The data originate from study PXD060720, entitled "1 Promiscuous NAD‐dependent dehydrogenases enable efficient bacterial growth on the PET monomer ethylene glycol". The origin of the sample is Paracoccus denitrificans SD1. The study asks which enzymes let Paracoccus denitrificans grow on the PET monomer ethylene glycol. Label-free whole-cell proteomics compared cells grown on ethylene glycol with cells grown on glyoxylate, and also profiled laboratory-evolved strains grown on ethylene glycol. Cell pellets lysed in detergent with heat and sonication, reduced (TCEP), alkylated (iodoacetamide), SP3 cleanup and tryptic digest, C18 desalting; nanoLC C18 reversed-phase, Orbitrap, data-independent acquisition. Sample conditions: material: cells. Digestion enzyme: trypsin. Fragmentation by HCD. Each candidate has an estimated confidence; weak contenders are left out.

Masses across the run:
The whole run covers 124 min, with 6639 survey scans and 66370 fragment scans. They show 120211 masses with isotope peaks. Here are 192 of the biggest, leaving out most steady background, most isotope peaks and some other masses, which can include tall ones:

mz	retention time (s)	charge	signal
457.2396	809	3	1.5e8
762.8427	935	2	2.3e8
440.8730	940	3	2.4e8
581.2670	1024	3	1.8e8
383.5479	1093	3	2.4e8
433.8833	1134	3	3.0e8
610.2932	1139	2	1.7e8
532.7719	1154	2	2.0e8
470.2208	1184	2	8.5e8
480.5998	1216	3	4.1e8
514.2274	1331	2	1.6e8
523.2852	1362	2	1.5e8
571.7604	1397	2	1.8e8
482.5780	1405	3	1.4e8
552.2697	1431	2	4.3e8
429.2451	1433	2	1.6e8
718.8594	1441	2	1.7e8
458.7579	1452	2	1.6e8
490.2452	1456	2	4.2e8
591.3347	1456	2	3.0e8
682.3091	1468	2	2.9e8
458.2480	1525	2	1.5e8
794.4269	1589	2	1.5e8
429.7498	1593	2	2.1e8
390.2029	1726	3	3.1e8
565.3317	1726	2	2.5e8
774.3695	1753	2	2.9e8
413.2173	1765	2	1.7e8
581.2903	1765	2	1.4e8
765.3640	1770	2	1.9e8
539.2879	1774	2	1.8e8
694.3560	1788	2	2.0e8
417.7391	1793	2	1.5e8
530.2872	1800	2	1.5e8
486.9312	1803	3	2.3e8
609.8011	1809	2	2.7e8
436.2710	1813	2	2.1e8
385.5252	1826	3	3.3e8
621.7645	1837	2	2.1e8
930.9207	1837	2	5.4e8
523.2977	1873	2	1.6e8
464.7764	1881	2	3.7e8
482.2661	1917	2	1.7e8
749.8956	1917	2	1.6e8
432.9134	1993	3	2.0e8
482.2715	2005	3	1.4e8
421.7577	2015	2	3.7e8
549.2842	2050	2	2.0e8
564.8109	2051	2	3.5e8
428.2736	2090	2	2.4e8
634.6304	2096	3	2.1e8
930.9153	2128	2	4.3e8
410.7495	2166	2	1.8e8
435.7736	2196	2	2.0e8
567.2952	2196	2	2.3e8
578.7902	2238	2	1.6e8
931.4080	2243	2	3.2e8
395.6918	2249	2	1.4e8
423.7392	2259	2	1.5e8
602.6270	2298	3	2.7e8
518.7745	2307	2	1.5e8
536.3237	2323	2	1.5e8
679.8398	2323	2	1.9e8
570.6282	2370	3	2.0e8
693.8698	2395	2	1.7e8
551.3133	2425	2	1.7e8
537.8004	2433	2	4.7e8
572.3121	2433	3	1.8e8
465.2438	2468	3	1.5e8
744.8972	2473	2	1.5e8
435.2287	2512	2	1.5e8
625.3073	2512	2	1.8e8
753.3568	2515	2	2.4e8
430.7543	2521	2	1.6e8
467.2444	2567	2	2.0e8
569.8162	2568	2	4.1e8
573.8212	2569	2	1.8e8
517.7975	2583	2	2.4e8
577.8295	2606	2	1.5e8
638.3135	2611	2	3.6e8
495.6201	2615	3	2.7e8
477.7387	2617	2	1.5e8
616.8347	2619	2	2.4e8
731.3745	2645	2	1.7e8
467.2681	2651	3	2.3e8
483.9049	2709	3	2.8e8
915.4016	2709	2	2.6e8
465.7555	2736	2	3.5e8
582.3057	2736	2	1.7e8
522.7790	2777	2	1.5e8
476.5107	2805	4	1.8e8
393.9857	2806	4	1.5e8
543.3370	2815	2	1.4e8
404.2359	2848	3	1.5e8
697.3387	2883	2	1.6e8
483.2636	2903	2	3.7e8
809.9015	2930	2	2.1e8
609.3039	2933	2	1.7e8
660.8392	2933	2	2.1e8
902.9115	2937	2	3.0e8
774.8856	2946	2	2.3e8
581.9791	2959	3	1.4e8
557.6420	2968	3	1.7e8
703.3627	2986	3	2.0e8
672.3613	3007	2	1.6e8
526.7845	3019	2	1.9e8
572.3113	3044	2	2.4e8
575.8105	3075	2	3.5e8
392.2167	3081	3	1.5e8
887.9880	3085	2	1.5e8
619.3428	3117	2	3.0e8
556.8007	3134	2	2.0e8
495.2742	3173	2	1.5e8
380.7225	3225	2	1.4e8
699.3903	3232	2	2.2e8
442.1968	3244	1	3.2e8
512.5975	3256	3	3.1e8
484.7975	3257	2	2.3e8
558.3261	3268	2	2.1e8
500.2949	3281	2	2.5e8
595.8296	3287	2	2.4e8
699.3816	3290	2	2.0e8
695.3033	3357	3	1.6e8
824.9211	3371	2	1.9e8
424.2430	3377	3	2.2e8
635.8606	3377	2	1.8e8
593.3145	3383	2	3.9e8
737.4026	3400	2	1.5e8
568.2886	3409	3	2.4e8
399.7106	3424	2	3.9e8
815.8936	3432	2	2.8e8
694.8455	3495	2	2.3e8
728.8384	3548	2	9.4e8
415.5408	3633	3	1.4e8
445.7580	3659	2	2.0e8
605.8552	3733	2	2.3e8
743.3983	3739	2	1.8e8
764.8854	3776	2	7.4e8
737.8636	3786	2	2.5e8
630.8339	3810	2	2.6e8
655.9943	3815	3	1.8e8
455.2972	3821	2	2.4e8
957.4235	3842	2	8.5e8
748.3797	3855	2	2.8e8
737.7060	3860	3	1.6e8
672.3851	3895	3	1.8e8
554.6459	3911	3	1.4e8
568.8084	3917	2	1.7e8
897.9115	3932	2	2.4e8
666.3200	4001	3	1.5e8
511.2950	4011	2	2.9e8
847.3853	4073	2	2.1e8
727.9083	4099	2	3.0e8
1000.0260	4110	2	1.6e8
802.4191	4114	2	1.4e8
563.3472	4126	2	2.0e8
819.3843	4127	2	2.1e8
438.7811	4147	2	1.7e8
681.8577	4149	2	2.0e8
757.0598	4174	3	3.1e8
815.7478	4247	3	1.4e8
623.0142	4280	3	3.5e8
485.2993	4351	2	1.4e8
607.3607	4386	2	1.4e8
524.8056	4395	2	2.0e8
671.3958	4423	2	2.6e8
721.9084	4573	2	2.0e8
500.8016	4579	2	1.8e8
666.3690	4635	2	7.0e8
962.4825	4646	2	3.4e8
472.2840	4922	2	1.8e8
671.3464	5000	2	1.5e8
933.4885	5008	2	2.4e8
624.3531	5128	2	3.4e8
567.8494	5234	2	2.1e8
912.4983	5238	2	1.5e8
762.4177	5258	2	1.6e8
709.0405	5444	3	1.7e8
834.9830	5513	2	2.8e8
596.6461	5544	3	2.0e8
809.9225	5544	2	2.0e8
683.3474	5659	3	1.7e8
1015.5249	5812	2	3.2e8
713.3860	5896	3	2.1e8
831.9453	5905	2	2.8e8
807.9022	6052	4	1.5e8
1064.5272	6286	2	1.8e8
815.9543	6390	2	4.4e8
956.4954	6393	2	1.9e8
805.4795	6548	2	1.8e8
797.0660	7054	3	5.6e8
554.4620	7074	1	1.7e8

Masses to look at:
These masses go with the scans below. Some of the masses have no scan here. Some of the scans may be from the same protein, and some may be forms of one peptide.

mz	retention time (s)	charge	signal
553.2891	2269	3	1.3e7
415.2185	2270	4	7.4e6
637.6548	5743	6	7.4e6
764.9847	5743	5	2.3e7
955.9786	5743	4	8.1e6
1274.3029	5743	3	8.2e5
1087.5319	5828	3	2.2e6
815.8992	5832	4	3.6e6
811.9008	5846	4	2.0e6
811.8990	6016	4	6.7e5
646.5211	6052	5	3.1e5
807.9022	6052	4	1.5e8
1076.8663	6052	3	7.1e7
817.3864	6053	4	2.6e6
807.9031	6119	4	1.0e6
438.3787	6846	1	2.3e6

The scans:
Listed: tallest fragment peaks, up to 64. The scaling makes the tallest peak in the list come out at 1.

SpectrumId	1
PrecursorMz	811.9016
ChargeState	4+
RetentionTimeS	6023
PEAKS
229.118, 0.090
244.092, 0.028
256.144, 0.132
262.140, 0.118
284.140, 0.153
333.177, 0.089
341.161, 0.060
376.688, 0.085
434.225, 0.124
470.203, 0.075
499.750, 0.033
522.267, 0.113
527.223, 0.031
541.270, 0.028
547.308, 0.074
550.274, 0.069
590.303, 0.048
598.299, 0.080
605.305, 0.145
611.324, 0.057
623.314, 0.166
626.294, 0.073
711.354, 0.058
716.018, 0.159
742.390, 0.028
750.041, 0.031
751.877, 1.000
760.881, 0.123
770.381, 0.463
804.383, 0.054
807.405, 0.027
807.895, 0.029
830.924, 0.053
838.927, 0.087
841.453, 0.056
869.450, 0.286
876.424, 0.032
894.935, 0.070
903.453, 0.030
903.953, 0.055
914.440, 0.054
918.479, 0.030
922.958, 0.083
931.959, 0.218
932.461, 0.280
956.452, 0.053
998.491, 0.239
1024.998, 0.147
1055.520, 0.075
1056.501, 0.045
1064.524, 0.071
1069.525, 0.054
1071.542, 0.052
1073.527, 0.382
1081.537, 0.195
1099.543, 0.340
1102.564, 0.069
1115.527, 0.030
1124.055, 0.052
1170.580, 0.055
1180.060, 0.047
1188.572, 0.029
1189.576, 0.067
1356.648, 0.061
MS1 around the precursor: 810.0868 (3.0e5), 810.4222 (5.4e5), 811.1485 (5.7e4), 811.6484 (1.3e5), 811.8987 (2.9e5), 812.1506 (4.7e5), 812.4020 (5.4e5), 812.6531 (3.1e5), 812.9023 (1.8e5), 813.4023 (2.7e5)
Annotation: 262.140 -> y2 +DK | 333.177 -> y3 +A | 434.225 -> y4 +T | 547.308 -> y5 +L | 918.479 -> y8 +EEI | 611.324 -> y10 2+ +RF | 760.881 -> y13 2+ +P(ox)AD | 838.927 -> y15 2+ +GV | 903.453 -> y16 2+ +E | 931.959 -> y17 2+ +G | 1024.998 -> y18 2+ +W | 1073.527 -> y19 2+ +P | 716.018 -> y19 3+ | 1124.055 -> y20 2+ +T | 1188.572 -> y21 2+ +E | 522.267 -> b5 | 623.314 -> b6 +T | 770.381 -> b7 +F | 869.450 -> b8 +V | 998.491 -> b9 +E | 499.750 -> b9 2+ | 1099.543 -> b10 +T | 550.274 -> b10 2+ | 751.877 -> y13-H2O 2+ | 894.935 -> y16-NH3 2+ | 922.958 -> y17-H2O 2+ | 1064.524 -> y19-H2O 2+ | 1115.527 -> y20-NH3 2+ | 1180.060 -> y21-NH3 2+ | 605.305 -> b6-H2O | 376.688 -> b7-H2O 2+ | 1081.537 -> b10-H2O | 541.270 -> b10-H2O 2+ | 804.383 -> b15-H2O 2+ | 742.390 -> a7 | 841.453 -> a8 | 1071.542 -> a10 | 807.405 -> p-H2O 4+ | 229.118 -> LD internal | 244.092 -> GEG internal | 256.144 -> PW-CO internal | 284.140 -> PW internal | 341.161 -> PWG internal | 470.203 -> PWGE internal | 527.223 -> PWGEG internal | 626.294 -> PWGEGV internal | 903.953 -> y16 2+ 13C | 932.461 -> y17 2+ 13C
Proposed peptide: HGLDVTFVETPWGEGVP(ox)ADRFEEILTADK
Confidence: moderate, 70%
From: L-aspartate--glyoxylate aminotransferase (bhcA, A1B8Z3), if the peptide is right

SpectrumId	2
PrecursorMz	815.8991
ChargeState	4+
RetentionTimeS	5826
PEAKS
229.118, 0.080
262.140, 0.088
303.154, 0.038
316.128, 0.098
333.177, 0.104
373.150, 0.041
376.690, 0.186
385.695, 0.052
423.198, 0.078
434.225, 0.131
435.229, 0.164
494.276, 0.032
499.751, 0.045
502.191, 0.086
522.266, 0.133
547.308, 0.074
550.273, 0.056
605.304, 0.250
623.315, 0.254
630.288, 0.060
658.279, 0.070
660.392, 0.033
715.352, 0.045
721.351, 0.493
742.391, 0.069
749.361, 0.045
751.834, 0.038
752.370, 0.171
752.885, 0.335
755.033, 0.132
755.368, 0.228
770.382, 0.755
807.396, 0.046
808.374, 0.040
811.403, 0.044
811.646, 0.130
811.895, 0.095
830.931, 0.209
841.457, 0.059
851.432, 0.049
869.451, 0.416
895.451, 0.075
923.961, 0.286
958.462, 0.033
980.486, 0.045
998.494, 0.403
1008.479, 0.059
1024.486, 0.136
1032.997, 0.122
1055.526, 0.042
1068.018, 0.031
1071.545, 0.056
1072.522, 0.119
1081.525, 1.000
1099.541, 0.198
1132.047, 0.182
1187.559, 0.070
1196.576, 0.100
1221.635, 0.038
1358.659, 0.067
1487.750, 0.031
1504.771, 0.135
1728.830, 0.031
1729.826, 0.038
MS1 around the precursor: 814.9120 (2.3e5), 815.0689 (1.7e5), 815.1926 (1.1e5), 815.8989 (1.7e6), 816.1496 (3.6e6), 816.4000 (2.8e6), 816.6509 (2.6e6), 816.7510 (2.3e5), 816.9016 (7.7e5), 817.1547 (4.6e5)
Annotation: 262.140 -> y2 +DK | 333.177 -> y3 +A | 434.225 -> y4 +T | 547.308 -> y5 +L | 660.392 -> y6 +I | 1504.771 -> y13 | 752.885 -> y13 2+ | 830.931 -> y15 2+ +GV | 895.451 -> y16 2+ +E | 923.961 -> y17 2+ +G | 1032.997 -> y18 2+ +W(diox) | 1081.525 -> y19 2+ +P | 721.351 -> y19 3+ | 1132.047 -> y20 2+ +T | 755.033 -> y20 3+ | 423.198 -> b4 | 522.266 -> b5 +V | 623.315 -> b6 +T | 770.382 -> b7 +F | 385.695 -> b7 2+ | 869.451 -> b8 +V | 435.229 -> b8 2+ | 998.494 -> b9 +E | 499.751 -> b9 2+ | 1099.541 -> b10 +T | 550.273 -> b10 2+ | 1487.750 -> y13-NH3 | 1024.486 -> y18-NH3 2+ | 1072.522 -> y19-H2O 2+ | 1187.559 -> y21-H2O 2+ | 605.304 -> b6-H2O | 303.154 -> b6-H2O 2+ | 752.370 -> b7-H2O | 376.690 -> b7-H2O 2+ | 851.432 -> b8-H2O | 980.486 -> b9-H2O | 742.391 -> a7 | 841.457 -> a8 | 1071.545 -> a10 | 811.403 -> p-H2O 4+ | 811.646 -> p-NH3 4+ | 229.118 -> LD internal | 316.128 -> PW(diox) internal | 373.150 -> PW(diox)G internal | 502.191 -> PW(diox)GE internal | 658.279 -> PW(diox)GEGV internal | 755.368 -> y20 3+ 13C | 811.895 -> p-NH3 4+ 13C
Proposed peptide: HGLDVTFVETPW(diox)GEGVPADRFEEILTADK
Confidence: strong, 90%
From: L-aspartate--glyoxylate aminotransferase (bhcA, A1B8Z3)

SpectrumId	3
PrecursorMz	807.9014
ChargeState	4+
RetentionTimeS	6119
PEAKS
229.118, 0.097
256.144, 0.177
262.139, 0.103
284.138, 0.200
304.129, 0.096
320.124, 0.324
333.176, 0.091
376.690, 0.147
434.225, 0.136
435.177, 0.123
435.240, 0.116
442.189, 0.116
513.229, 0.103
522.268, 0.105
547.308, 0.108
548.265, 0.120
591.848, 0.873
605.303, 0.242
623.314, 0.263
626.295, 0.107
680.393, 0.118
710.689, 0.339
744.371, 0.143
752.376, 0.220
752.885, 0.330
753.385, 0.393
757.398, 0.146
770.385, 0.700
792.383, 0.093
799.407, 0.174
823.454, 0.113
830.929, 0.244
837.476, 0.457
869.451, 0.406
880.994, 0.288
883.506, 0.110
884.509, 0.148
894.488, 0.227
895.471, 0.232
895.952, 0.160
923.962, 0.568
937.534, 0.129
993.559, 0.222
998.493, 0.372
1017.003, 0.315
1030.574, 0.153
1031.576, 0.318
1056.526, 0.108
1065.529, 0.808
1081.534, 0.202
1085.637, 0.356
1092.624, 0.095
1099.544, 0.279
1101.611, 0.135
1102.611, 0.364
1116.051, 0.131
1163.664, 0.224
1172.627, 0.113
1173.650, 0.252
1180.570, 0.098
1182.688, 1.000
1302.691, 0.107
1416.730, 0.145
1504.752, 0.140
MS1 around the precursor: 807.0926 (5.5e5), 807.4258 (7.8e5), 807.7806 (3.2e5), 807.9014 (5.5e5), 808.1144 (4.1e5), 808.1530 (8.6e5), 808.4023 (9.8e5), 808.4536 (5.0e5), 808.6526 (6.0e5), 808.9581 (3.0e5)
Against scan 2, the neutral mass is about 31.99 Da lighter. Shared peaks include scan 2's y2, y3, y4, y5, y13, y13 2+, y15 2+ and y17 2+. Moved by the same mass, divided by the ion's charge: scan 2's y18 2+ to 1017.003, y19 3+ to 710.689, y20 2+ to 1116.051, y20 3+ to 744.371.
Annotation: 262.139 -> y2 +DK | 333.176 -> y3 +A | 434.225 -> y4 +T | 547.308 -> y5 +L | 1504.752 -> y13 | 752.885 -> y13 2+ | 830.929 -> y15 2+ +GV | 923.962 -> y17 2+ +GE | 1017.003 -> y18 2+ +W | 710.689 -> y19 3+ +P | 1116.051 -> y20 2+ +T | 744.371 -> y20 3+ | 1180.570 -> y21 2+ +E | 522.268 -> b5 | 623.314 -> b6 +T | 770.385 -> b7 +F | 869.451 -> b8 +V | 998.493 -> b9 +E | 1099.544 -> b10 +T | 1056.526 -> y19-H2O 2+ | 605.303 -> b6-H2O | 752.376 -> b7-H2O | 376.690 -> b7-H2O 2+ | 1081.534 -> b10-H2O | 229.118 -> LD internal | 256.144 -> PW-CO internal | 284.138 -> PW internal | 626.295 -> PWGEGV internal | 753.385 -> y13 2+ 13C
Proposed peptide: HGLDVTFVETPWGEGVPADRFEEILTADK
Confidence: very strong, 98%
From: L-aspartate--glyoxylate aminotransferase (bhcA, A1B8Z3)

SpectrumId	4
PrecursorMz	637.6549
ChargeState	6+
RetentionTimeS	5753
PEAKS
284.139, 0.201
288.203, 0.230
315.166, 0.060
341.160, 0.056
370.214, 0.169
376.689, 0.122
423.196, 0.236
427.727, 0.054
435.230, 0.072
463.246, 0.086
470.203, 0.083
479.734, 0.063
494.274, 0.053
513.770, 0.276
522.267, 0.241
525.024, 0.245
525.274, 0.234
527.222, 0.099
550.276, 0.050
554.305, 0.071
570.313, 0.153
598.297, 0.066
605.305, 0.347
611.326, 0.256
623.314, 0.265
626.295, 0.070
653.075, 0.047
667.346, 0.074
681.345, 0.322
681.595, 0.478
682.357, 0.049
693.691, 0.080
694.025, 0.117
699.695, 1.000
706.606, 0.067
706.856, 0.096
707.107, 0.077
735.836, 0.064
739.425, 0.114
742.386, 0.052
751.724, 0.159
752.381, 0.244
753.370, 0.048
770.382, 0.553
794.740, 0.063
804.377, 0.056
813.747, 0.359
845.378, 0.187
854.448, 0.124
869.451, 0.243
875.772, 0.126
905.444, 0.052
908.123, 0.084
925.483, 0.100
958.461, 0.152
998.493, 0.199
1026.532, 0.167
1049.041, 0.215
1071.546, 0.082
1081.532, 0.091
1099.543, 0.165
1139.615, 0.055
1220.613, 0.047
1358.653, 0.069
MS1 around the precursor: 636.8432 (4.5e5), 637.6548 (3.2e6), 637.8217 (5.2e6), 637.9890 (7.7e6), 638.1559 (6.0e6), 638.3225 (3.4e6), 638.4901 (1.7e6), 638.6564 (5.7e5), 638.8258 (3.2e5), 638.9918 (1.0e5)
Relative to scan 3, this peptide measures about 592.31 Da heavier. The peaks in common include that scan's b5, b6, b7, b8, b9 and b10. Moved by the same mass, divided by the ion's charge: that scan's y2 to 854.448 (y7 here), y3 to 925.483 (y8 here), y4 to 1026.532 (y9 here), y5 to 1139.615 (y10 here), y13 2+ to 1049.041 (y18 2+ here).
Annotation: 288.203 -> y2 +IR | 554.305 -> y4 +HE | 611.326 -> y5 +G | 739.425 -> y6 +K | 370.214 -> y6 2+ | 854.448 -> y7 +D | 427.727 -> y7 2+ | 925.483 -> y8 +A | 463.246 -> y8 2+ | 1026.532 -> y9 +T | 513.770 -> y9 2+ | 1139.615 -> y10 +L | 570.313 -> y10 2+ | 667.346 -> y17 3+ | 1049.041 -> y18 2+ +P | 699.695 -> y18 3+ | 751.724 -> y20 3+ +GV | 794.740 -> y21 3+ +E | 813.747 -> y22 3+ +G | 875.772 -> y23 3+ +W | 908.123 -> y24 3+ +P | 423.196 -> b4 | 522.267 -> b5 +V | 623.314 -> b6 +T | 770.382 -> b7 +F | 869.451 -> b8 +V | 435.230 -> b8 2+ | 998.493 -> b9 +E | 1099.543 -> b10 +T | 550.276 -> b10 2+ | 605.305 -> b6-H2O | 376.689 -> b7-H2O 2+ | 1081.532 -> b10-H2O | 804.377 -> b15-H2O 2+ | 494.274 -> a5 | 742.386 -> a7 | 1071.546 -> a10 | 284.139 -> PW internal | 315.166 -> ADK internal | 341.160 -> PWG internal | 470.203 -> PWGE internal | 527.222 -> PWGEG internal | 626.295 -> PWGEGV internal
Proposed peptide: HGLDVTFVETPWGEGVPADRFEEILTADKGHEIR
Confidence: very strong, 99%
From: L-aspartate--glyoxylate aminotransferase (bhcA, A1B8Z3)

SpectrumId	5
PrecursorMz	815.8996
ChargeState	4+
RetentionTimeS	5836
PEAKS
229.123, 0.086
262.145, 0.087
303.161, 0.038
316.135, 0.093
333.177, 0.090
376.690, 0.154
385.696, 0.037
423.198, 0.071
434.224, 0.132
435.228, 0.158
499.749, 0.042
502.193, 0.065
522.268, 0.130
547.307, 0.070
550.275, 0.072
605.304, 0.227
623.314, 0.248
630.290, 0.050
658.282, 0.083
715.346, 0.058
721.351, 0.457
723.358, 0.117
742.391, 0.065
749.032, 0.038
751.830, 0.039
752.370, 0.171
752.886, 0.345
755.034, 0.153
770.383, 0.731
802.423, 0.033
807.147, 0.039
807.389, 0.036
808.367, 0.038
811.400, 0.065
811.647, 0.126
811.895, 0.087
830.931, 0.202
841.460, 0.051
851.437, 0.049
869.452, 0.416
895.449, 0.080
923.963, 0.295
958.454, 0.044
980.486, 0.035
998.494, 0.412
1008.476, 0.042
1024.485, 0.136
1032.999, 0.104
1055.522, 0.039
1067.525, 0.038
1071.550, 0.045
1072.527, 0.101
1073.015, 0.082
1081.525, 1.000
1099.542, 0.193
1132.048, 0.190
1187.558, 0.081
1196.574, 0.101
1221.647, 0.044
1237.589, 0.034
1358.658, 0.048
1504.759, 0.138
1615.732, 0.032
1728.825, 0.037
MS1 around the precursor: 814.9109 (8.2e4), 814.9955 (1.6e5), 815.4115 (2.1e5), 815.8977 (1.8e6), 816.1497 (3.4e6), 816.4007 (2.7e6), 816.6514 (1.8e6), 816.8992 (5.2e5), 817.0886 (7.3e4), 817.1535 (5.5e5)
Same precursor as scan 2 and at about the same time. Shared peaks include scan 2's y15 2+, y16 2+, y17 2+, y18 2+, y19 2+, y19 3+, y20 2+ and y20 3+.
Annotation: 333.177 -> y3 +ADK | 434.224 -> y4 +T | 547.307 -> y5 +L | 1221.647 -> y10 | 1504.759 -> y13 +PAD | 752.886 -> y13 2+ | 802.423 -> y14 2+ +V | 830.931 -> y15 2+ +G | 895.449 -> y16 2+ +E | 923.963 -> y17 2+ +G | 1032.999 -> y18 2+ +W(diox) | 1081.525 -> y19 2+ +P | 721.351 -> y19 3+ | 1132.048 -> y20 2+ +T | 755.034 -> y20 3+ | 423.198 -> b4 | 522.268 -> b5 +V | 623.314 -> b6 +T | 770.383 -> b7 +F | 385.696 -> b7 2+ | 869.452 -> b8 +V | 435.228 -> b8 2+ | 998.494 -> b9 +E | 499.749 -> b9 2+ | 1099.542 -> b10 +T | 550.275 -> b10 2+ | 1024.485 -> y18-NH3 2+ | 1072.527 -> y19-H2O 2+ | 1073.015 -> y19-NH3 2+ | 1187.558 -> y21-H2O 2+ | 1237.589 -> y22-NH3 2+ | 605.304 -> b6-H2O | 752.370 -> b7-H2O | 376.690 -> b7-H2O 2+ | 851.437 -> b8-H2O | 980.486 -> b9-H2O | 742.391 -> a7 | 841.460 -> a8 | 1071.550 -> a10 | 811.400 -> p-H2O 4+ | 811.647 -> p-NH3 4+ | 502.193 -> PW(diox)GE internal | 658.282 -> PW(diox)GEGV internal | 811.895 -> p-NH3 4+ 13C
Proposed peptide: HGLDVTFVETPW(diox)GEGVPADRFEEILTADK
Confidence: strong, 90%
From: L-aspartate--glyoxylate aminotransferase (bhcA, A1B8Z3)

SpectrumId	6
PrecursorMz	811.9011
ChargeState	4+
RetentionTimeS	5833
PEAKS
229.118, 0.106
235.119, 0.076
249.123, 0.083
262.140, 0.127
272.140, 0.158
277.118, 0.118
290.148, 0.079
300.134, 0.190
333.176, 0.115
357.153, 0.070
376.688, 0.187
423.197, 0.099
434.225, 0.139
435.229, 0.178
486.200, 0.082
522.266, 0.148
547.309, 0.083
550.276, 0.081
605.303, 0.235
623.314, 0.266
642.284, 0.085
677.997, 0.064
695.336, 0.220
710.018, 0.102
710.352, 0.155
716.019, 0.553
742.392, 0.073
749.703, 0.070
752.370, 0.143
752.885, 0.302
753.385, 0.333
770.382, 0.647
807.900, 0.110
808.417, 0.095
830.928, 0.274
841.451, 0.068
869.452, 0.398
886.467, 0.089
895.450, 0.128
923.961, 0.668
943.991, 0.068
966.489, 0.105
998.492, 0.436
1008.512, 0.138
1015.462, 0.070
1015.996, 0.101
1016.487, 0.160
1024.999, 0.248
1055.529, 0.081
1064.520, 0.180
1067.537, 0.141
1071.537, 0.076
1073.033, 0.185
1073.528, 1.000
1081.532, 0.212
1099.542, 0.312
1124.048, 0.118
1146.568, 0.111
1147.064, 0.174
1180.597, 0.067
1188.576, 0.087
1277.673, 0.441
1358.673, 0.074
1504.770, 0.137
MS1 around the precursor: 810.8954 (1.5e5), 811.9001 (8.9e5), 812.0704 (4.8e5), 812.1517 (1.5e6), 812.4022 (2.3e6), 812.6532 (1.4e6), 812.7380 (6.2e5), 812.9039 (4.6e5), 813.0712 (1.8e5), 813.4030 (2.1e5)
Against scan 3, this peptide measures about 16.00 Da heavier. Shared peaks include that scan's y2, y3, y4, y5, y13, y13 2+, y15 2+ and y17 2+. Moved by the same mass, divided by the ion's charge: scan 3's y18 2+ to 1024.999, y19 3+ to 716.019, y20 2+ to 1124.048, y20 3+ to 749.703, y21 2+ to 1188.576.
Annotation: 262.140 -> y2 +DK | 333.176 -> y3 +A | 434.225 -> y4 +T | 547.309 -> y5 +L | 1504.770 -> y13 | 752.885 -> y13 2+ | 830.928 -> y15 2+ +GV | 895.450 -> y16 2+ +E | 923.961 -> y17 2+ +G | 1024.999 -> y18 2+ +W(ox) | 1073.528 -> y19 2+ +P | 716.019 -> y19 3+ | 1124.048 -> y20 2+ +T | 749.703 -> y20 3+ | 1188.576 -> y21 2+ +E | 423.197 -> b4 | 522.266 -> b5 +V | 623.314 -> b6 +T | 770.382 -> b7 +F | 869.452 -> b8 +V | 435.229 -> b8 2+ | 998.492 -> b9 +E | 1099.542 -> b10 +T | 550.276 -> b10 2+ | 1015.996 -> y18-H2O 2+ | 1016.487 -> y18-NH3 2+ | 1064.520 -> y19-H2O 2+ | 605.303 -> b6-H2O | 752.370 -> b7-H2O | 376.688 -> b7-H2O 2+ | 1081.532 -> b10-H2O | 742.392 -> a7 | 841.451 -> a8 | 229.118 -> LD internal | 249.123 -> TF internal | 272.140 -> PW(ox)-CO internal | 277.118 -> FE internal | 300.134 -> PW(ox) internal | 357.153 -> PW(ox)G internal | 486.200 -> PW(ox)GE internal | 642.284 -> PW(ox)GEGV internal | 753.385 -> y13 2+ 13C
Proposed peptide: HGLDVTFVETPW(ox)GEGVPADRFEEILTADK
Confidence: strong, 90%
From: L-aspartate--glyoxylate aminotransferase (bhcA, A1B8Z3)

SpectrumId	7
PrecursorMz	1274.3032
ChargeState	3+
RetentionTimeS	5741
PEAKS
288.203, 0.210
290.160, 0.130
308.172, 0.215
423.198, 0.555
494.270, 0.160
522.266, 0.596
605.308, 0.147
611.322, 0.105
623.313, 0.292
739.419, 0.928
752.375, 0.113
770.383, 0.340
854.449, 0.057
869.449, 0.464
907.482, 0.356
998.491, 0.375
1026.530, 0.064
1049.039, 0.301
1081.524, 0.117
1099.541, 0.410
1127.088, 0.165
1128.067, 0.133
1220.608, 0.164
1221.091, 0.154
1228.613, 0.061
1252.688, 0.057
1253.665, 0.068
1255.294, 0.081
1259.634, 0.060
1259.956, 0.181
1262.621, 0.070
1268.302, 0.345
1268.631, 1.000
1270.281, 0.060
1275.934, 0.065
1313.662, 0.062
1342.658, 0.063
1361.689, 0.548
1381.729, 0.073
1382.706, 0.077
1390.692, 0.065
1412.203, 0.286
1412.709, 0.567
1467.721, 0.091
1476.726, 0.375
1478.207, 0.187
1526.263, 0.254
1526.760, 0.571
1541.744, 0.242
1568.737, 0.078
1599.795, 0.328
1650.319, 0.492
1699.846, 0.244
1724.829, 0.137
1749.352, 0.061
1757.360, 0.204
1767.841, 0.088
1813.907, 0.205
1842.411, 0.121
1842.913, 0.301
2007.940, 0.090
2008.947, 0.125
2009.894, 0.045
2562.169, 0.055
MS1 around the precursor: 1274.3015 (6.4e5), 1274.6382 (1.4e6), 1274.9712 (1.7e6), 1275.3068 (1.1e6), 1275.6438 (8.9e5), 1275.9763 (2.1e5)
Same neutral mass as scan 4, at another charge and at about the same time. Shared peaks include scan 4's b9, b10, y2, y5, y6, y7, y9 and y18 2+.
Annotation: 288.203 -> y2 +IR | 611.322 -> y5 +GHE | 739.419 -> y6 +K | 854.449 -> y7 +D | 1026.530 -> y9 +TA | 1252.688 -> y11 +IL | 907.482 -> y15 2+ | 1049.039 -> y18 2+ +PAD | 1127.088 -> y20 2+ +GV | 1361.689 -> y24 2+ | 1412.203 -> y25 2+ +T | 1476.726 -> y26 2+ +E | 1526.263 -> y27 2+ +V | 1599.795 -> y28 2+ +F | 1650.319 -> y29 2+ +T | 1699.846 -> y30 2+ +V | 1757.360 -> y31 2+ +D | 1813.907 -> y32 2+ +L | 1842.411 -> y33 2+ +G | 1228.613 -> y33 3+ | 308.172 -> b3 +HGL | 423.198 -> b4 +D | 522.266 -> b5 +V | 623.313 -> b6 +T | 770.383 -> b7 +F | 869.449 -> b8 +V | 998.491 -> b9 +E | 1099.541 -> b10 +T | 1568.737 -> b14 | 1724.829 -> b16 +GV | 2007.940 -> b19 +PAD | 1541.744 -> b28 2+ | 1467.721 -> y26-H2O 2+ | 290.160 -> b3-H2O | 605.308 -> b6-H2O | 752.375 -> b7-H2O | 1081.524 -> b10-H2O | 494.270 -> a5 | 1268.302 -> p-H2O 3+ | 1268.631 -> p-NH3 3+ | 1412.709 -> y25 2+ 13C | 1526.760 -> y27 2+ 13C | 1842.913 -> y33 2+ 13C | 2008.947 -> b19 13C
Proposed peptide: HGLDVTFVETPWGEGVPADRFEEILTADKGHEIR
Confidence: very strong, 99%
From: L-aspartate--glyoxylate aminotransferase (bhcA, A1B8Z3)

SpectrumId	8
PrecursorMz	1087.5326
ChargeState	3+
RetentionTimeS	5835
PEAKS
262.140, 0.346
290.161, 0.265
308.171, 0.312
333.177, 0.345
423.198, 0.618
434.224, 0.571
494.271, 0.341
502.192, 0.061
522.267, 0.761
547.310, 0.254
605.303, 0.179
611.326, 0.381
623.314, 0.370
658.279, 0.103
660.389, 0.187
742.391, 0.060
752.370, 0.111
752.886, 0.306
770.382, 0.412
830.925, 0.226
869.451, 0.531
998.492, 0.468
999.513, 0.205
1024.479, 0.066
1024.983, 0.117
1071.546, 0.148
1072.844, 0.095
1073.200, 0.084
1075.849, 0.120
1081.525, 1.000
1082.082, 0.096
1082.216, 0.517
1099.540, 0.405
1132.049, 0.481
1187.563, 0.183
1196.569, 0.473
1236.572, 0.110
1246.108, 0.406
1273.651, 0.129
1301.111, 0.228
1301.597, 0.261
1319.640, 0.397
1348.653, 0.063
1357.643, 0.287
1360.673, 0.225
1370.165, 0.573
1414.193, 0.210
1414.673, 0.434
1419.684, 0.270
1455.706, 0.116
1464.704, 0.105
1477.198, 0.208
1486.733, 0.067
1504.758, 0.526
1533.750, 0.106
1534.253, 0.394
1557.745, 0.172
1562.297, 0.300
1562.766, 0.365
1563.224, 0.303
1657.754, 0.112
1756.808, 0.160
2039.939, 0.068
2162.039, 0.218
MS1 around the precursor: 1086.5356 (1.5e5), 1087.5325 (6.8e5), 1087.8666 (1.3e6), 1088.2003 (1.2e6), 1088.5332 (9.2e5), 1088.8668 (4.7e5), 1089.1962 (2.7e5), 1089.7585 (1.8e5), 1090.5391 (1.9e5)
The same neutral mass as scan 5, at another charge and at about the same time. Recurring here: scan 5's y3, y4, y5, y13, y13 2+, y15 2+, y19 2+ and y20 2+.
Annotation: 262.140 -> y2 +DK | 333.177 -> y3 +A | 434.224 -> y4 +T | 547.310 -> y5 +L | 660.389 -> y6 +I | 611.326 -> y10 2+ | 1504.758 -> y13 +PAD | 752.886 -> y13 2+ | 830.925 -> y15 2+ +GV | 2162.039 -> y19 | 1081.525 -> y19 2+ | 1132.049 -> y20 2+ +T | 1196.569 -> y21 2+ +E | 1246.108 -> y22 2+ +V | 1319.640 -> y23 2+ +F | 1370.165 -> y24 2+ +T | 1419.684 -> y25 2+ +V | 1477.198 -> y26 2+ +D | 1533.750 -> y27 2+ +L | 308.171 -> b3 +HGL | 423.198 -> b4 +D | 522.267 -> b5 +V | 623.314 -> b6 +T | 770.382 -> b7 +F | 869.451 -> b8 +V | 998.492 -> b9 +E | 1099.540 -> b10 +T | 1414.673 -> b12 +PW(diox) | 1657.754 -> b15 +GEG | 1756.808 -> b16 +V | 2039.939 -> b19 +PAD | 1236.572 -> b22 2+ +RFE | 1301.111 -> b23 2+ +E | 1357.643 -> b24 2+ +I | 1414.193 -> b25 2+ +L | 1464.704 -> b26 2+ +T | 1557.745 -> b28 2+ +AD | 1024.479 -> y18-NH3 2+ | 1187.563 -> y21-H2O 2+ | 290.161 -> b3-H2O | 605.303 -> b6-H2O | 752.370 -> b7-H2O | 1455.706 -> b26-H2O 2+ | 494.271 -> a5 | 742.391 -> a7 | 1071.546 -> a10 | 502.192 -> PW(diox)GE internal | 658.279 -> PW(diox)GEGV internal | 1024.983 -> y18-NH3 2+ 13C
Proposed peptide: HGLDVTFVETPW(diox)GEGVPADRFEEILTADK
Confidence: strong, 85%
From: L-aspartate--glyoxylate aminotransferase (bhcA, A1B8Z3)

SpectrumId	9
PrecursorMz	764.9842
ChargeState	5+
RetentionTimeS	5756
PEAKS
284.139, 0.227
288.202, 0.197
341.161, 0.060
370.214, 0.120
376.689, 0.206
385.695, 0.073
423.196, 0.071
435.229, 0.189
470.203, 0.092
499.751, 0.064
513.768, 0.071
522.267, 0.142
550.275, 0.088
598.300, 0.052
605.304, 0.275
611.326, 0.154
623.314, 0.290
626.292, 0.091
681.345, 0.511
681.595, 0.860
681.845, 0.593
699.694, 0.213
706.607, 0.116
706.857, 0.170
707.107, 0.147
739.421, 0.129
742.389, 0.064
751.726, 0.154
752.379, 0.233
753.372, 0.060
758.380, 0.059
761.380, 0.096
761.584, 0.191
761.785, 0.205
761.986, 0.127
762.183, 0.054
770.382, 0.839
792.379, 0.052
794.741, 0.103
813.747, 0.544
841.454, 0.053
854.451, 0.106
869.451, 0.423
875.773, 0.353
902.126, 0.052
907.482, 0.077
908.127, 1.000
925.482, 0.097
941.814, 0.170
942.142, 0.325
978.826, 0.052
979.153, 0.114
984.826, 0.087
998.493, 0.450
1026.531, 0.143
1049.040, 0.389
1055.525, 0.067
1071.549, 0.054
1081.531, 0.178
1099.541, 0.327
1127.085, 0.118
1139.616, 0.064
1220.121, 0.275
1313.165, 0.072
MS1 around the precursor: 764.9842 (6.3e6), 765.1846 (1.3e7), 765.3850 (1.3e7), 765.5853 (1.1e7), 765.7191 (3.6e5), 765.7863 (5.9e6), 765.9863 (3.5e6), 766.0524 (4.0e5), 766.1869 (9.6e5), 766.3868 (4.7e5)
Same neutral mass as scan 4, in a different charge state and at about the same time. Shared peaks include that scan's y10, y18 2+, y18 3+, y20 3+, y21 3+, y22 3+, y23 3+ and y24 3+.
Annotation: 288.202 -> y2 +IR | 611.326 -> y5 +GHE | 739.421 -> y6 +K | 370.214 -> y6 2+ | 854.451 -> y7 +D | 925.482 -> y8 +A | 1026.531 -> y9 +T | 513.768 -> y9 2+ | 1139.616 -> y10 +L | 907.482 -> y15 2+ | 1049.040 -> y18 2+ +PAD | 699.694 -> y18 3+ | 1127.085 -> y20 2+ +GV | 751.726 -> y20 3+ | 794.741 -> y21 3+ +E | 1220.121 -> y22 2+ +G | 813.747 -> y22 3+ | 1313.165 -> y23 2+ +W | 875.773 -> y23 3+ | 908.127 -> y24 3+ +P | 941.814 -> y25 3+ +T | 984.826 -> y26 3+ +E | 423.196 -> b4 | 522.267 -> b5 +V | 623.314 -> b6 +T | 770.382 -> b7 +F | 385.695 -> b7 2+ | 869.451 -> b8 +V | 435.229 -> b8 2+ | 998.493 -> b9 +E | 499.751 -> b9 2+ | 1099.541 -> b10 +T | 550.275 -> b10 2+ | 605.304 -> b6-H2O | 752.379 -> b7-H2O | 376.689 -> b7-H2O 2+ | 1081.531 -> b10-H2O | 742.389 -> a7 | 841.454 -> a8 | 1071.549 -> a10 | 761.380 -> p-H2O 5+ | 761.584 -> p-NH3 5+ | 284.139 -> PW internal | 341.161 -> PWG internal | 470.203 -> PWGE internal | 626.292 -> PWGEGV internal | 761.785 -> p-NH3 5+ 13C | 761.986 -> p-NH3 5+ 13C2 | 762.183 -> p-NH3 5+ 13C3 | 942.142 -> y25 3+ 13C
Proposed peptide: HGLDVTFVETPWGEGVPADRFEEILTADKGHEIR
Confidence: very strong, 99%
From: L-aspartate--glyoxylate aminotransferase (bhcA, A1B8Z3)

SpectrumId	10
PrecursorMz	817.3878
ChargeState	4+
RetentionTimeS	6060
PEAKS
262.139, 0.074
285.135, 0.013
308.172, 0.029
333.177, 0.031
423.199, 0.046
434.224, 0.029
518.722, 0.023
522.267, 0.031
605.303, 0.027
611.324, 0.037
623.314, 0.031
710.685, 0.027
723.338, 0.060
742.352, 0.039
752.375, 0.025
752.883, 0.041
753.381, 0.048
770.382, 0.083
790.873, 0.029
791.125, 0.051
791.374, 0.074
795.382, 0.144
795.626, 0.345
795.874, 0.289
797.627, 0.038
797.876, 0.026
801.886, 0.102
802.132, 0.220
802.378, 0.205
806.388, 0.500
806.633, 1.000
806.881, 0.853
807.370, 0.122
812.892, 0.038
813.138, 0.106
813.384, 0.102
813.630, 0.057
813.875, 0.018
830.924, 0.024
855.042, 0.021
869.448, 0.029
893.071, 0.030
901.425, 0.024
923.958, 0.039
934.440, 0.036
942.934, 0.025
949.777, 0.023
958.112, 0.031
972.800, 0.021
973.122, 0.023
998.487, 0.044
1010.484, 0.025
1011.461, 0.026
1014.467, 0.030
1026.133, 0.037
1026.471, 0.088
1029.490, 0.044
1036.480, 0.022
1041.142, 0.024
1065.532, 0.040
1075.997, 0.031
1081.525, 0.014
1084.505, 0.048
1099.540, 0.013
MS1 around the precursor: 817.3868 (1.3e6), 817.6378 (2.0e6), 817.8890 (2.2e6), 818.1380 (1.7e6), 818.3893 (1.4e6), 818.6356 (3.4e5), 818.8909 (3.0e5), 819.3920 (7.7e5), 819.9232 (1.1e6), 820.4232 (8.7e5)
Annotation: no assignments
Proposed peptide: unassigned

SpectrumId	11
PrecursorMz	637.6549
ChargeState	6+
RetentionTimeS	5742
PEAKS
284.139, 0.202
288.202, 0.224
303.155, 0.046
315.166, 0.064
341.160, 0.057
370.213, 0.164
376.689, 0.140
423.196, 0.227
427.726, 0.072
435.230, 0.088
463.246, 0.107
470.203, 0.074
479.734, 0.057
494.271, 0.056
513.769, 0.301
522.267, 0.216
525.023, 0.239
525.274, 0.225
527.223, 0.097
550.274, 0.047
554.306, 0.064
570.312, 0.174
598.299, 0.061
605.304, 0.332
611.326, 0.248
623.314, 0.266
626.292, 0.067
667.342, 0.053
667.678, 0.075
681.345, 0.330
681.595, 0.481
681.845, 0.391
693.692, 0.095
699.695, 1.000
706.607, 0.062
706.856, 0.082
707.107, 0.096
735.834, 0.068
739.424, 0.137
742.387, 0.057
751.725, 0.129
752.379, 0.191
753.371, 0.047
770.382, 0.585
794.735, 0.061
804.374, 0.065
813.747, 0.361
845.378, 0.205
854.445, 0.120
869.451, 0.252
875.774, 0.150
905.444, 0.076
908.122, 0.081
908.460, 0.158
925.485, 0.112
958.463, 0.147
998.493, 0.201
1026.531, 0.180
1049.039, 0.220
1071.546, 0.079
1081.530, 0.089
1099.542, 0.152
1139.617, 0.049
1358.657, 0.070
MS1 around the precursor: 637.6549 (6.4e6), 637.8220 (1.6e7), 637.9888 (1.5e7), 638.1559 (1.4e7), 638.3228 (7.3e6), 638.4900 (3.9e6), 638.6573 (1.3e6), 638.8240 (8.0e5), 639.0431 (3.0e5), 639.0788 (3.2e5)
The same precursor as scan 4 and at about the same time. Recurring here: scan 4's y17 3+, y18 2+, y18 3+, y20 3+, y21 3+, y22 3+, y23 3+ and y24 3+.
Annotation: 288.202 -> y2 +IR | 554.306 -> y4 +HE | 611.326 -> y5 +G | 739.424 -> y6 +K | 370.213 -> y6 2+ | 854.445 -> y7 +D | 427.726 -> y7 2+ | 925.485 -> y8 +A | 463.246 -> y8 2+ | 1026.531 -> y9 +T | 513.769 -> y9 2+ | 1139.617 -> y10 +L | 570.312 -> y10 2+ | 667.342 -> y17 3+ | 1049.039 -> y18 2+ +P | 699.695 -> y18 3+ | 751.725 -> y20 3+ +GV | 794.735 -> y21 3+ +E | 813.747 -> y22 3+ +G | 875.774 -> y23 3+ +W | 908.122 -> y24 3+ +P | 423.196 -> b4 | 522.267 -> b5 +V | 623.314 -> b6 +T | 770.382 -> b7 +F | 869.451 -> b8 +V | 435.230 -> b8 2+ | 998.493 -> b9 +E | 1099.542 -> b10 +T | 550.274 -> b10 2+ | 908.460 -> y8-NH3 | 605.304 -> b6-H2O | 303.155 -> b6-H2O 2+ | 376.689 -> b7-H2O 2+ | 1081.530 -> b10-H2O | 804.374 -> b15-H2O 2+ | 494.271 -> a5 | 742.387 -> a7 | 1071.546 -> a10 | 284.139 -> PW internal | 315.166 -> ADK internal | 341.160 -> PWG internal | 470.203 -> PWGE internal | 527.223 -> PWGEG internal | 626.292 -> PWGEGV internal | 667.678 -> y17 3+ 13C
Proposed peptide: HGLDVTFVETPWGEGVPADRFEEILTADKGHEIR
Confidence: very strong, 99%
From: L-aspartate--glyoxylate aminotransferase (bhcA, A1B8Z3)

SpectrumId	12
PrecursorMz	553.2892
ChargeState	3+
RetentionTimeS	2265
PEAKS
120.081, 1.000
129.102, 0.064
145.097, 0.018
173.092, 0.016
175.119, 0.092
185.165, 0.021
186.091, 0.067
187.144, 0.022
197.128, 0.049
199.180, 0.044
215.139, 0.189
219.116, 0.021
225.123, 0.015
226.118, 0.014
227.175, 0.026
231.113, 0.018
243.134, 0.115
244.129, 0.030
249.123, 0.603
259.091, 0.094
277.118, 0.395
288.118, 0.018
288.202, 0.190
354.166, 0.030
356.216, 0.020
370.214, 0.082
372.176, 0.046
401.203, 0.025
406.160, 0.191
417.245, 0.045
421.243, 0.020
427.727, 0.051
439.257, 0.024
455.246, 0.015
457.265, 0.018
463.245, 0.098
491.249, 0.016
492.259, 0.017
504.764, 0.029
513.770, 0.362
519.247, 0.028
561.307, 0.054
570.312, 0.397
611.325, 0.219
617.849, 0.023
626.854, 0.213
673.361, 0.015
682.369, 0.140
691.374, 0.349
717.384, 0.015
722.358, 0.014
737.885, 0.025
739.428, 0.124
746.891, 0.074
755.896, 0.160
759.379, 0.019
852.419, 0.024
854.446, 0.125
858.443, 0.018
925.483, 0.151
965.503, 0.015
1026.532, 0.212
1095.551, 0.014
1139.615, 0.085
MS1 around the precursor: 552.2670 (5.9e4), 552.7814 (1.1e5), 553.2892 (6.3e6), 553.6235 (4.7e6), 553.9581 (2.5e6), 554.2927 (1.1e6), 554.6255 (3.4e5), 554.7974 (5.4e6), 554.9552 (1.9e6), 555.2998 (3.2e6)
Compared with scan 9, this peptide measures about 2163.04 Da lighter. Recurring here: that scan's y2, y5, y6 2+, y7, y8, y9, y9 2+ and y10.
Annotation: 175.119 -> y1 +R | 288.202 -> y2 +I | 417.245 -> y3 +E | 611.325 -> y5 +GH | 370.214 -> y6 2+ +K | 854.446 -> y7 +D | 427.727 -> y7 2+ | 925.483 -> y8 +A | 463.245 -> y8 2+ | 1026.532 -> y9 +T | 513.770 -> y9 2+ | 1139.615 -> y10 +L | 570.312 -> y10 2+ | 626.854 -> y11 2+ +I | 691.374 -> y12 2+ +E | 755.896 -> y13 2+ +E | 277.118 -> b2 +FE | 406.160 -> b3 +E | 519.247 -> b4 +I | 504.764 -> y9-H2O 2+ | 561.307 -> y10-H2O 2+ | 617.849 -> y11-H2O 2+ | 682.369 -> y12-H2O 2+ | 746.891 -> y13-H2O 2+ | 249.123 -> a2 | 491.249 -> a4 | 145.097 -> TA-CO internal | 173.092 -> TA internal | 187.144 -> LT-CO internal | 197.128 -> LT-H2O internal | 199.180 -> IL-CO internal | 215.139 -> LT internal | 225.123 -> EI-H2O internal | 227.175 -> IL internal | 243.134 -> EI internal | 244.129 -> DK internal | 259.091 -> EE internal | 288.118 -> TAD internal | 354.166 -> EEI-H2O internal | 356.216 -> EIL internal | 372.176 -> EEI internal | 401.203 -> LTAD internal | 457.265 -> EILT internal | 120.081 -> imm F
Proposed peptide: FEEILTADKGHEIR
Confidence: very strong, 99%
From: L-aspartate--glyoxylate aminotransferase (bhcA, A1B8Z3)

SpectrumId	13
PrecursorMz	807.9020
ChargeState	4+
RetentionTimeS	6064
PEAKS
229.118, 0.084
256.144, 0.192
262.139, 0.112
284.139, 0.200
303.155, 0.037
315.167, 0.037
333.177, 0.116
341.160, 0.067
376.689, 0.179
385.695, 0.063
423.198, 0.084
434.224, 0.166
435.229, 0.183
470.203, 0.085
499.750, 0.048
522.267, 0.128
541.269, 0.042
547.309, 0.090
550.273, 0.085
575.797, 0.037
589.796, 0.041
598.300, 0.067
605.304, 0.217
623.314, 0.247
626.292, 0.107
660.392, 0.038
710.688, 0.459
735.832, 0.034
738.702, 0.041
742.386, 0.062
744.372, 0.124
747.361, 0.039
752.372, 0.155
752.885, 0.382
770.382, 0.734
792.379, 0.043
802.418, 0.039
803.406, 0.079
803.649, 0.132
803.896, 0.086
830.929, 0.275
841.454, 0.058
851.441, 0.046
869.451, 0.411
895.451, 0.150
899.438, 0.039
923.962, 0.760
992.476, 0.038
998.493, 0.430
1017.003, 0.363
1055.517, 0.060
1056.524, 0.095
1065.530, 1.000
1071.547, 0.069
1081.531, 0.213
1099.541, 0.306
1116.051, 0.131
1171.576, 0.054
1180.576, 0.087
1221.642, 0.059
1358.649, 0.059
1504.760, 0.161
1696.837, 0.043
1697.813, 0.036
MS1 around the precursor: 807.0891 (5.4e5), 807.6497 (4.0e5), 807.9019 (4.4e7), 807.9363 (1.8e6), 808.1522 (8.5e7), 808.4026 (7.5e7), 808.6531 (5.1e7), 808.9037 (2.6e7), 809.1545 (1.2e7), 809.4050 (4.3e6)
Same precursor as scan 3. Shared peaks include that scan's y13 2+, y15 2+, y17 2+, y18 2+, y19 3+, y20 2+, y20 3+ and y21 2+.
Annotation: 262.139 -> y2 +DK | 333.177 -> y3 +A | 434.224 -> y4 +T | 547.309 -> y5 +L | 660.392 -> y6 +I | 1221.642 -> y10 | 1504.760 -> y13 +PAD | 752.885 -> y13 2+ | 802.418 -> y14 2+ +V | 830.929 -> y15 2+ +G | 895.451 -> y16 2+ +E | 923.962 -> y17 2+ +G | 1017.003 -> y18 2+ +W | 710.688 -> y19 3+ +P | 1116.051 -> y20 2+ +T | 744.372 -> y20 3+ | 1180.576 -> y21 2+ +E | 423.198 -> b4 | 522.267 -> b5 +V | 623.314 -> b6 +T | 770.382 -> b7 +F | 385.695 -> b7 2+ | 869.451 -> b8 +V | 435.229 -> b8 2+ | 998.493 -> b9 +E | 499.750 -> b9 2+ | 1099.541 -> b10 +T | 550.273 -> b10 2+ | 315.167 -> y3-H2O | 1056.524 -> y19-H2O 2+ | 1171.576 -> y21-H2O 2+ | 605.304 -> b6-H2O | 303.155 -> b6-H2O 2+ | 752.372 -> b7-H2O | 376.689 -> b7-H2O 2+ | 851.441 -> b8-H2O | 1081.531 -> b10-H2O | 541.269 -> b10-H2O 2+ | 589.796 -> b11-H2O 2+ | 742.386 -> a7 | 841.454 -> a8 | 1071.547 -> a10 | 803.406 -> p-H2O 4+ | 803.649 -> p-NH3 4+ | 229.118 -> LD internal | 256.144 -> PW-CO internal | 284.139 -> PW internal | 341.160 -> PWG internal | 470.203 -> PWGE internal | 626.292 -> PWGEGV internal | 803.896 -> p-NH3 4+ 13C
Proposed peptide: HGLDVTFVETPWGEGVPADRFEEILTADK
Confidence: very strong, 98%
From: L-aspartate--glyoxylate aminotransferase (bhcA, A1B8Z3)

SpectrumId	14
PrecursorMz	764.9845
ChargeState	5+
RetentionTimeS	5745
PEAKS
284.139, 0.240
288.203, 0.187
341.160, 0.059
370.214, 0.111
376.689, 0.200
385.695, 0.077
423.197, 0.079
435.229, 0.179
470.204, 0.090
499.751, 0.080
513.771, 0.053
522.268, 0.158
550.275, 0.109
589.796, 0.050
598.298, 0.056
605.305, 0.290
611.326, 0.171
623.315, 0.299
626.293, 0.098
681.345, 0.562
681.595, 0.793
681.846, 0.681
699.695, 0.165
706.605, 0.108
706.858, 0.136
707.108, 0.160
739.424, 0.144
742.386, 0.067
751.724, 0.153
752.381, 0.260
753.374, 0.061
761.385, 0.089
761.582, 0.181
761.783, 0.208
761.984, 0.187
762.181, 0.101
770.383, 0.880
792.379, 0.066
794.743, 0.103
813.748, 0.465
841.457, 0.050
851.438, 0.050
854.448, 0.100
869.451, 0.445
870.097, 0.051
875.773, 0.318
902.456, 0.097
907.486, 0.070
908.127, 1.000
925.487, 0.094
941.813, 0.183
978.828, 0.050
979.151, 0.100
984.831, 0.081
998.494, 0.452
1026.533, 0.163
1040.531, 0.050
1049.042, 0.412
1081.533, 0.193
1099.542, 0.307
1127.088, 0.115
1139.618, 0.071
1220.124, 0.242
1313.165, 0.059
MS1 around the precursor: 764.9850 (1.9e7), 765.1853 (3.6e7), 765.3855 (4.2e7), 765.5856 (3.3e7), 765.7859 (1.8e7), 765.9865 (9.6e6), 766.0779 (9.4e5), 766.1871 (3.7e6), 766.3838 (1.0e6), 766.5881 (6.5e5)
The same neutral mass as scan 4, in a different charge state and at about the same time. Recurring here: that scan's y10, y18 2+, y18 3+, y20 3+, y21 3+, y22 3+, y23 3+ and y24 3+.
Annotation: 288.203 -> y2 +IR | 611.326 -> y5 +GHE | 739.424 -> y6 +K | 370.214 -> y6 2+ | 854.448 -> y7 +D | 925.487 -> y8 +A | 1026.533 -> y9 +T | 513.771 -> y9 2+ | 1139.618 -> y10 +L | 907.486 -> y15 2+ | 1049.042 -> y18 2+ +PAD | 699.695 -> y18 3+ | 1127.088 -> y20 2+ +GV | 751.724 -> y20 3+ | 794.743 -> y21 3+ +E | 1220.124 -> y22 2+ +G | 813.748 -> y22 3+ | 1313.165 -> y23 2+ +W | 875.773 -> y23 3+ | 908.127 -> y24 3+ +P | 941.813 -> y25 3+ +T | 984.831 -> y26 3+ +E | 423.197 -> b4 | 522.268 -> b5 +V | 623.315 -> b6 +T | 770.383 -> b7 +F | 385.695 -> b7 2+ | 869.451 -> b8 +V | 435.229 -> b8 2+ | 998.494 -> b9 +E | 499.751 -> b9 2+ | 1099.542 -> b10 +T | 550.275 -> b10 2+ | 1040.531 -> y18-NH3 2+ | 605.305 -> b6-H2O | 376.689 -> b7-H2O 2+ | 851.438 -> b8-H2O | 1081.533 -> b10-H2O | 589.796 -> b11-H2O 2+ | 742.386 -> a7 | 841.457 -> a8 | 761.385 -> p-H2O 5+ | 761.582 -> p-NH3 5+ | 284.139 -> PW internal | 341.160 -> PWG internal | 470.204 -> PWGE internal | 626.293 -> PWGEGV internal | 761.783 -> p-NH3 5+ 13C | 761.984 -> p-NH3 5+ 13C2 | 762.181 -> p-NH3 5+ 13C3
Proposed peptide: HGLDVTFVETPWGEGVPADRFEEILTADKGHEIR
Confidence: very strong, 99%
From: L-aspartate--glyoxylate aminotransferase (bhcA, A1B8Z3)

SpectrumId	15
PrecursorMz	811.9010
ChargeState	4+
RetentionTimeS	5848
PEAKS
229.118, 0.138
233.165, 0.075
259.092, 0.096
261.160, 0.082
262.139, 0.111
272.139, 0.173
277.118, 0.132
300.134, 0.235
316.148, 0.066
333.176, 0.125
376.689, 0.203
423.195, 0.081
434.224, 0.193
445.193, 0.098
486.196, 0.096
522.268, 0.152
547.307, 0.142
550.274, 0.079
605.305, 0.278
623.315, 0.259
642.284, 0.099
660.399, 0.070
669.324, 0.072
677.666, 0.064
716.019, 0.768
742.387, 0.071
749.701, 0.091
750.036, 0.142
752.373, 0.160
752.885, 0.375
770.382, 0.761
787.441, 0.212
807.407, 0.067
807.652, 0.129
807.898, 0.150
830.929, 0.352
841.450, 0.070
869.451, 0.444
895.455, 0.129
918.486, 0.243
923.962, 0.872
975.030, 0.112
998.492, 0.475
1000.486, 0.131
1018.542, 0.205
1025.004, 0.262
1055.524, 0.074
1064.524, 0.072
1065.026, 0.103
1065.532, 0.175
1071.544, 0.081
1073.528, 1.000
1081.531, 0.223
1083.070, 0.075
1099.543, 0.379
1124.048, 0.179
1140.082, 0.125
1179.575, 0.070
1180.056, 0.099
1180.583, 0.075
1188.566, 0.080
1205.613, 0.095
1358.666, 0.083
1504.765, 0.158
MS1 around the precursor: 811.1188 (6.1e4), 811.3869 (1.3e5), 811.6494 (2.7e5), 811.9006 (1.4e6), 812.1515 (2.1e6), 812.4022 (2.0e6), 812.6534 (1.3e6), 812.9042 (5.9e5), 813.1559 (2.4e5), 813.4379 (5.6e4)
Same precursor as scan 6 and at about the same time. The peaks in common include scan 6's y16 2+, y17 2+, y18 2+, y19 2+, y19 3+, y20 2+, y20 3+ and y21 2+.
Annotation: 262.139 -> y2 +DK | 333.176 -> y3 +A | 434.224 -> y4 +T | 547.307 -> y5 +L | 660.399 -> y6 +I | 918.486 -> y8 +EE | 1504.765 -> y13 | 752.885 -> y13 2+ | 830.929 -> y15 2+ +GV | 895.455 -> y16 2+ +E | 923.962 -> y17 2+ +G | 1025.004 -> y18 2+ +W(ox) | 1073.528 -> y19 2+ +P | 716.019 -> y19 3+ | 1124.048 -> y20 2+ +T | 749.701 -> y20 3+ | 1188.566 -> y21 2+ +E | 423.195 -> b4 | 522.268 -> b5 +V | 623.315 -> b6 +T | 770.382 -> b7 +F | 869.451 -> b8 +V | 998.492 -> b9 +E | 1099.543 -> b10 +T | 550.274 -> b10 2+ | 316.148 -> y3-NH3 | 1064.524 -> y19-H2O 2+ | 1179.575 -> y21-H2O 2+ | 1180.056 -> y21-NH3 2+ | 605.305 -> b6-H2O | 752.373 -> b7-H2O | 376.689 -> b7-H2O 2+ | 1081.531 -> b10-H2O | 742.387 -> a7 | 841.450 -> a8 | 1071.544 -> a10 | 807.652 -> p-NH3 4+ | 229.118 -> LD internal | 259.092 -> EE internal | 272.139 -> PW(ox)-CO internal | 277.118 -> FE internal | 300.134 -> PW(ox) internal | 486.196 -> PW(ox)GE internal | 642.284 -> PW(ox)GEGV internal | 750.036 -> y20 3+ 13C | 807.898 -> p-NH3 4+ 13C | 1065.026 -> y19-H2O 2+ 13C | 1065.532 -> y19-H2O 2+ 13C2
Proposed peptide: HGLDVTFVETPW(ox)GEGVPADRFEEILTADK
Confidence: strong, 90%
From: L-aspartate--glyoxylate aminotransferase (bhcA, A1B8Z3)

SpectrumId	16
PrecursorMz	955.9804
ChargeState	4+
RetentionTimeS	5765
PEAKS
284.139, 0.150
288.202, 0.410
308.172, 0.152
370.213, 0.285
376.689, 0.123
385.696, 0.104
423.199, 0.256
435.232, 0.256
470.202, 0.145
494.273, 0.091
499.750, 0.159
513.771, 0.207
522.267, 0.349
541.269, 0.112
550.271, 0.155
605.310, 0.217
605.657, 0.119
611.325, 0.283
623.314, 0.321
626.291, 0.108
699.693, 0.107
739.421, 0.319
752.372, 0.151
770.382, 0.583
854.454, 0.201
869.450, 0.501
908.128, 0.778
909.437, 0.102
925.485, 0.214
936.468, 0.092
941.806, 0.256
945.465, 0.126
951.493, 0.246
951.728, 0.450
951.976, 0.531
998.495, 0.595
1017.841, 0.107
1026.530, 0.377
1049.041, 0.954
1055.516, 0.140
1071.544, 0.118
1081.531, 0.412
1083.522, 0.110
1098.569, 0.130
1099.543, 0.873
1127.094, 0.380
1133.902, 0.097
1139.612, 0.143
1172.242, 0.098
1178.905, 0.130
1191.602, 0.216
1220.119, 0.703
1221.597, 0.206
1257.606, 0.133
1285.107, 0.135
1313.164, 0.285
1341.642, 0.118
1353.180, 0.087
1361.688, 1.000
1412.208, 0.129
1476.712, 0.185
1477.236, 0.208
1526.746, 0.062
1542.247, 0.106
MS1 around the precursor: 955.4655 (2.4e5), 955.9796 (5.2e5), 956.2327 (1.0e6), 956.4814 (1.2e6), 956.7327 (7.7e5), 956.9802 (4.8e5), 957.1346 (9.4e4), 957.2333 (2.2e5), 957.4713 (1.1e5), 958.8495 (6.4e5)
Same neutral mass as scan 7, in a different charge state and at about the same time. The peaks in common include scan 7's y6, y7, y9, y18 2+, y20 2+, y24 2+, y25 2+ and y26 2+.
Annotation: 288.202 -> y2 +IR | 611.325 -> y5 +GHE | 739.421 -> y6 +K | 370.213 -> y6 2+ | 854.454 -> y7 +D | 925.485 -> y8 +A | 1026.530 -> y9 +T | 513.771 -> y9 2+ | 1139.612 -> y10 +L | 1049.041 -> y18 2+ | 699.693 -> y18 3+ | 1098.569 -> y19 2+ +V | 1127.094 -> y20 2+ +G | 1191.602 -> y21 2+ +E | 1220.119 -> y22 2+ +G | 1313.164 -> y23 2+ +W | 1361.688 -> y24 2+ +P | 908.128 -> y24 3+ | 1412.208 -> y25 2+ +T | 941.806 -> y25 3+ | 1476.712 -> y26 2+ +E | 1017.841 -> y27 3+ +V | 308.172 -> b3 +HGL | 423.199 -> b4 +D | 522.267 -> b5 +V | 623.314 -> b6 +T | 770.382 -> b7 +F | 385.696 -> b7 2+ | 869.450 -> b8 +V | 435.232 -> b8 2+ | 998.495 -> b9 +E | 499.750 -> b9 2+ | 1099.543 -> b10 +T | 550.271 -> b10 2+ | 1285.107 -> b23 2+ | 1341.642 -> b24 2+ +I | 1353.180 -> y24-NH3 2+ | 605.310 -> b6-H2O | 752.372 -> b7-H2O | 376.689 -> b7-H2O 2+ | 1081.531 -> b10-H2O | 541.269 -> b10-H2O 2+ | 494.273 -> a5 | 1071.544 -> a10 | 951.728 -> p-NH3 4+ | 284.139 -> PW internal | 470.202 -> PWGE internal | 626.291 -> PWGEGV internal | 951.976 -> p-NH3 4+ 13C
Proposed peptide: HGLDVTFVETPWGEGVPADRFEEILTADKGHEIR
Confidence: very strong, 99%
From: L-aspartate--glyoxylate aminotransferase (bhcA, A1B8Z3)

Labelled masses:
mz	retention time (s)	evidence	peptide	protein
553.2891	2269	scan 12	FEEILTADKGHEIR	bhcA
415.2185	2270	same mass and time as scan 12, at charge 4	FEEILTADKGHEIR	bhcA
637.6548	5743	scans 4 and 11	HGLDVTFVETPWGEGVPADRFEEILTADKGHEIR	bhcA
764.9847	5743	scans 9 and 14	HGLDVTFVETPWGEGVPADRFEEILTADKGHEIR	bhcA
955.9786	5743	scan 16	HGLDVTFVETPWGEGVPADRFEEILTADKGHEIR	bhcA
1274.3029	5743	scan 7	HGLDVTFVETPWGEGVPADRFEEILTADKGHEIR	bhcA
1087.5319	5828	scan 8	HGLDVTFVETPW(diox)GEGVPADRFEEILTADK	bhcA
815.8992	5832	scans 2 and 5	HGLDVTFVETPW(diox)GEGVPADRFEEILTADK	bhcA
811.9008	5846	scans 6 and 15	HGLDVTFVETPW(ox)GEGVPADRFEEILTADK	bhcA
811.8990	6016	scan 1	HGLDVTFVETPWGEGVP(ox)ADRFEEILTADK (uncertain)	bhcA, if the peptide is right
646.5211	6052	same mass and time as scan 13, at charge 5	HGLDVTFVETPWGEGVPADRFEEILTADK	bhcA
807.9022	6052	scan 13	HGLDVTFVETPWGEGVPADRFEEILTADK	bhcA
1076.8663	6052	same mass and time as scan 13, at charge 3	HGLDVTFVETPWGEGVPADRFEEILTADK	bhcA
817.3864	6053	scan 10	no label	-
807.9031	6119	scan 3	HGLDVTFVETPWGEGVPADRFEEILTADK	bhcA
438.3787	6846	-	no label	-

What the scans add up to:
- Scans 2, 3, 4, 5, 6, 7, 8, 9, 11, 12, 13, 14, 15 and 16: 3 peptides of L-aspartate--glyoxylate aminotransferase (bhcA, A1B8Z3). These scans cover residues 101-134 of its 396 residues. Scan 1 may belong here too.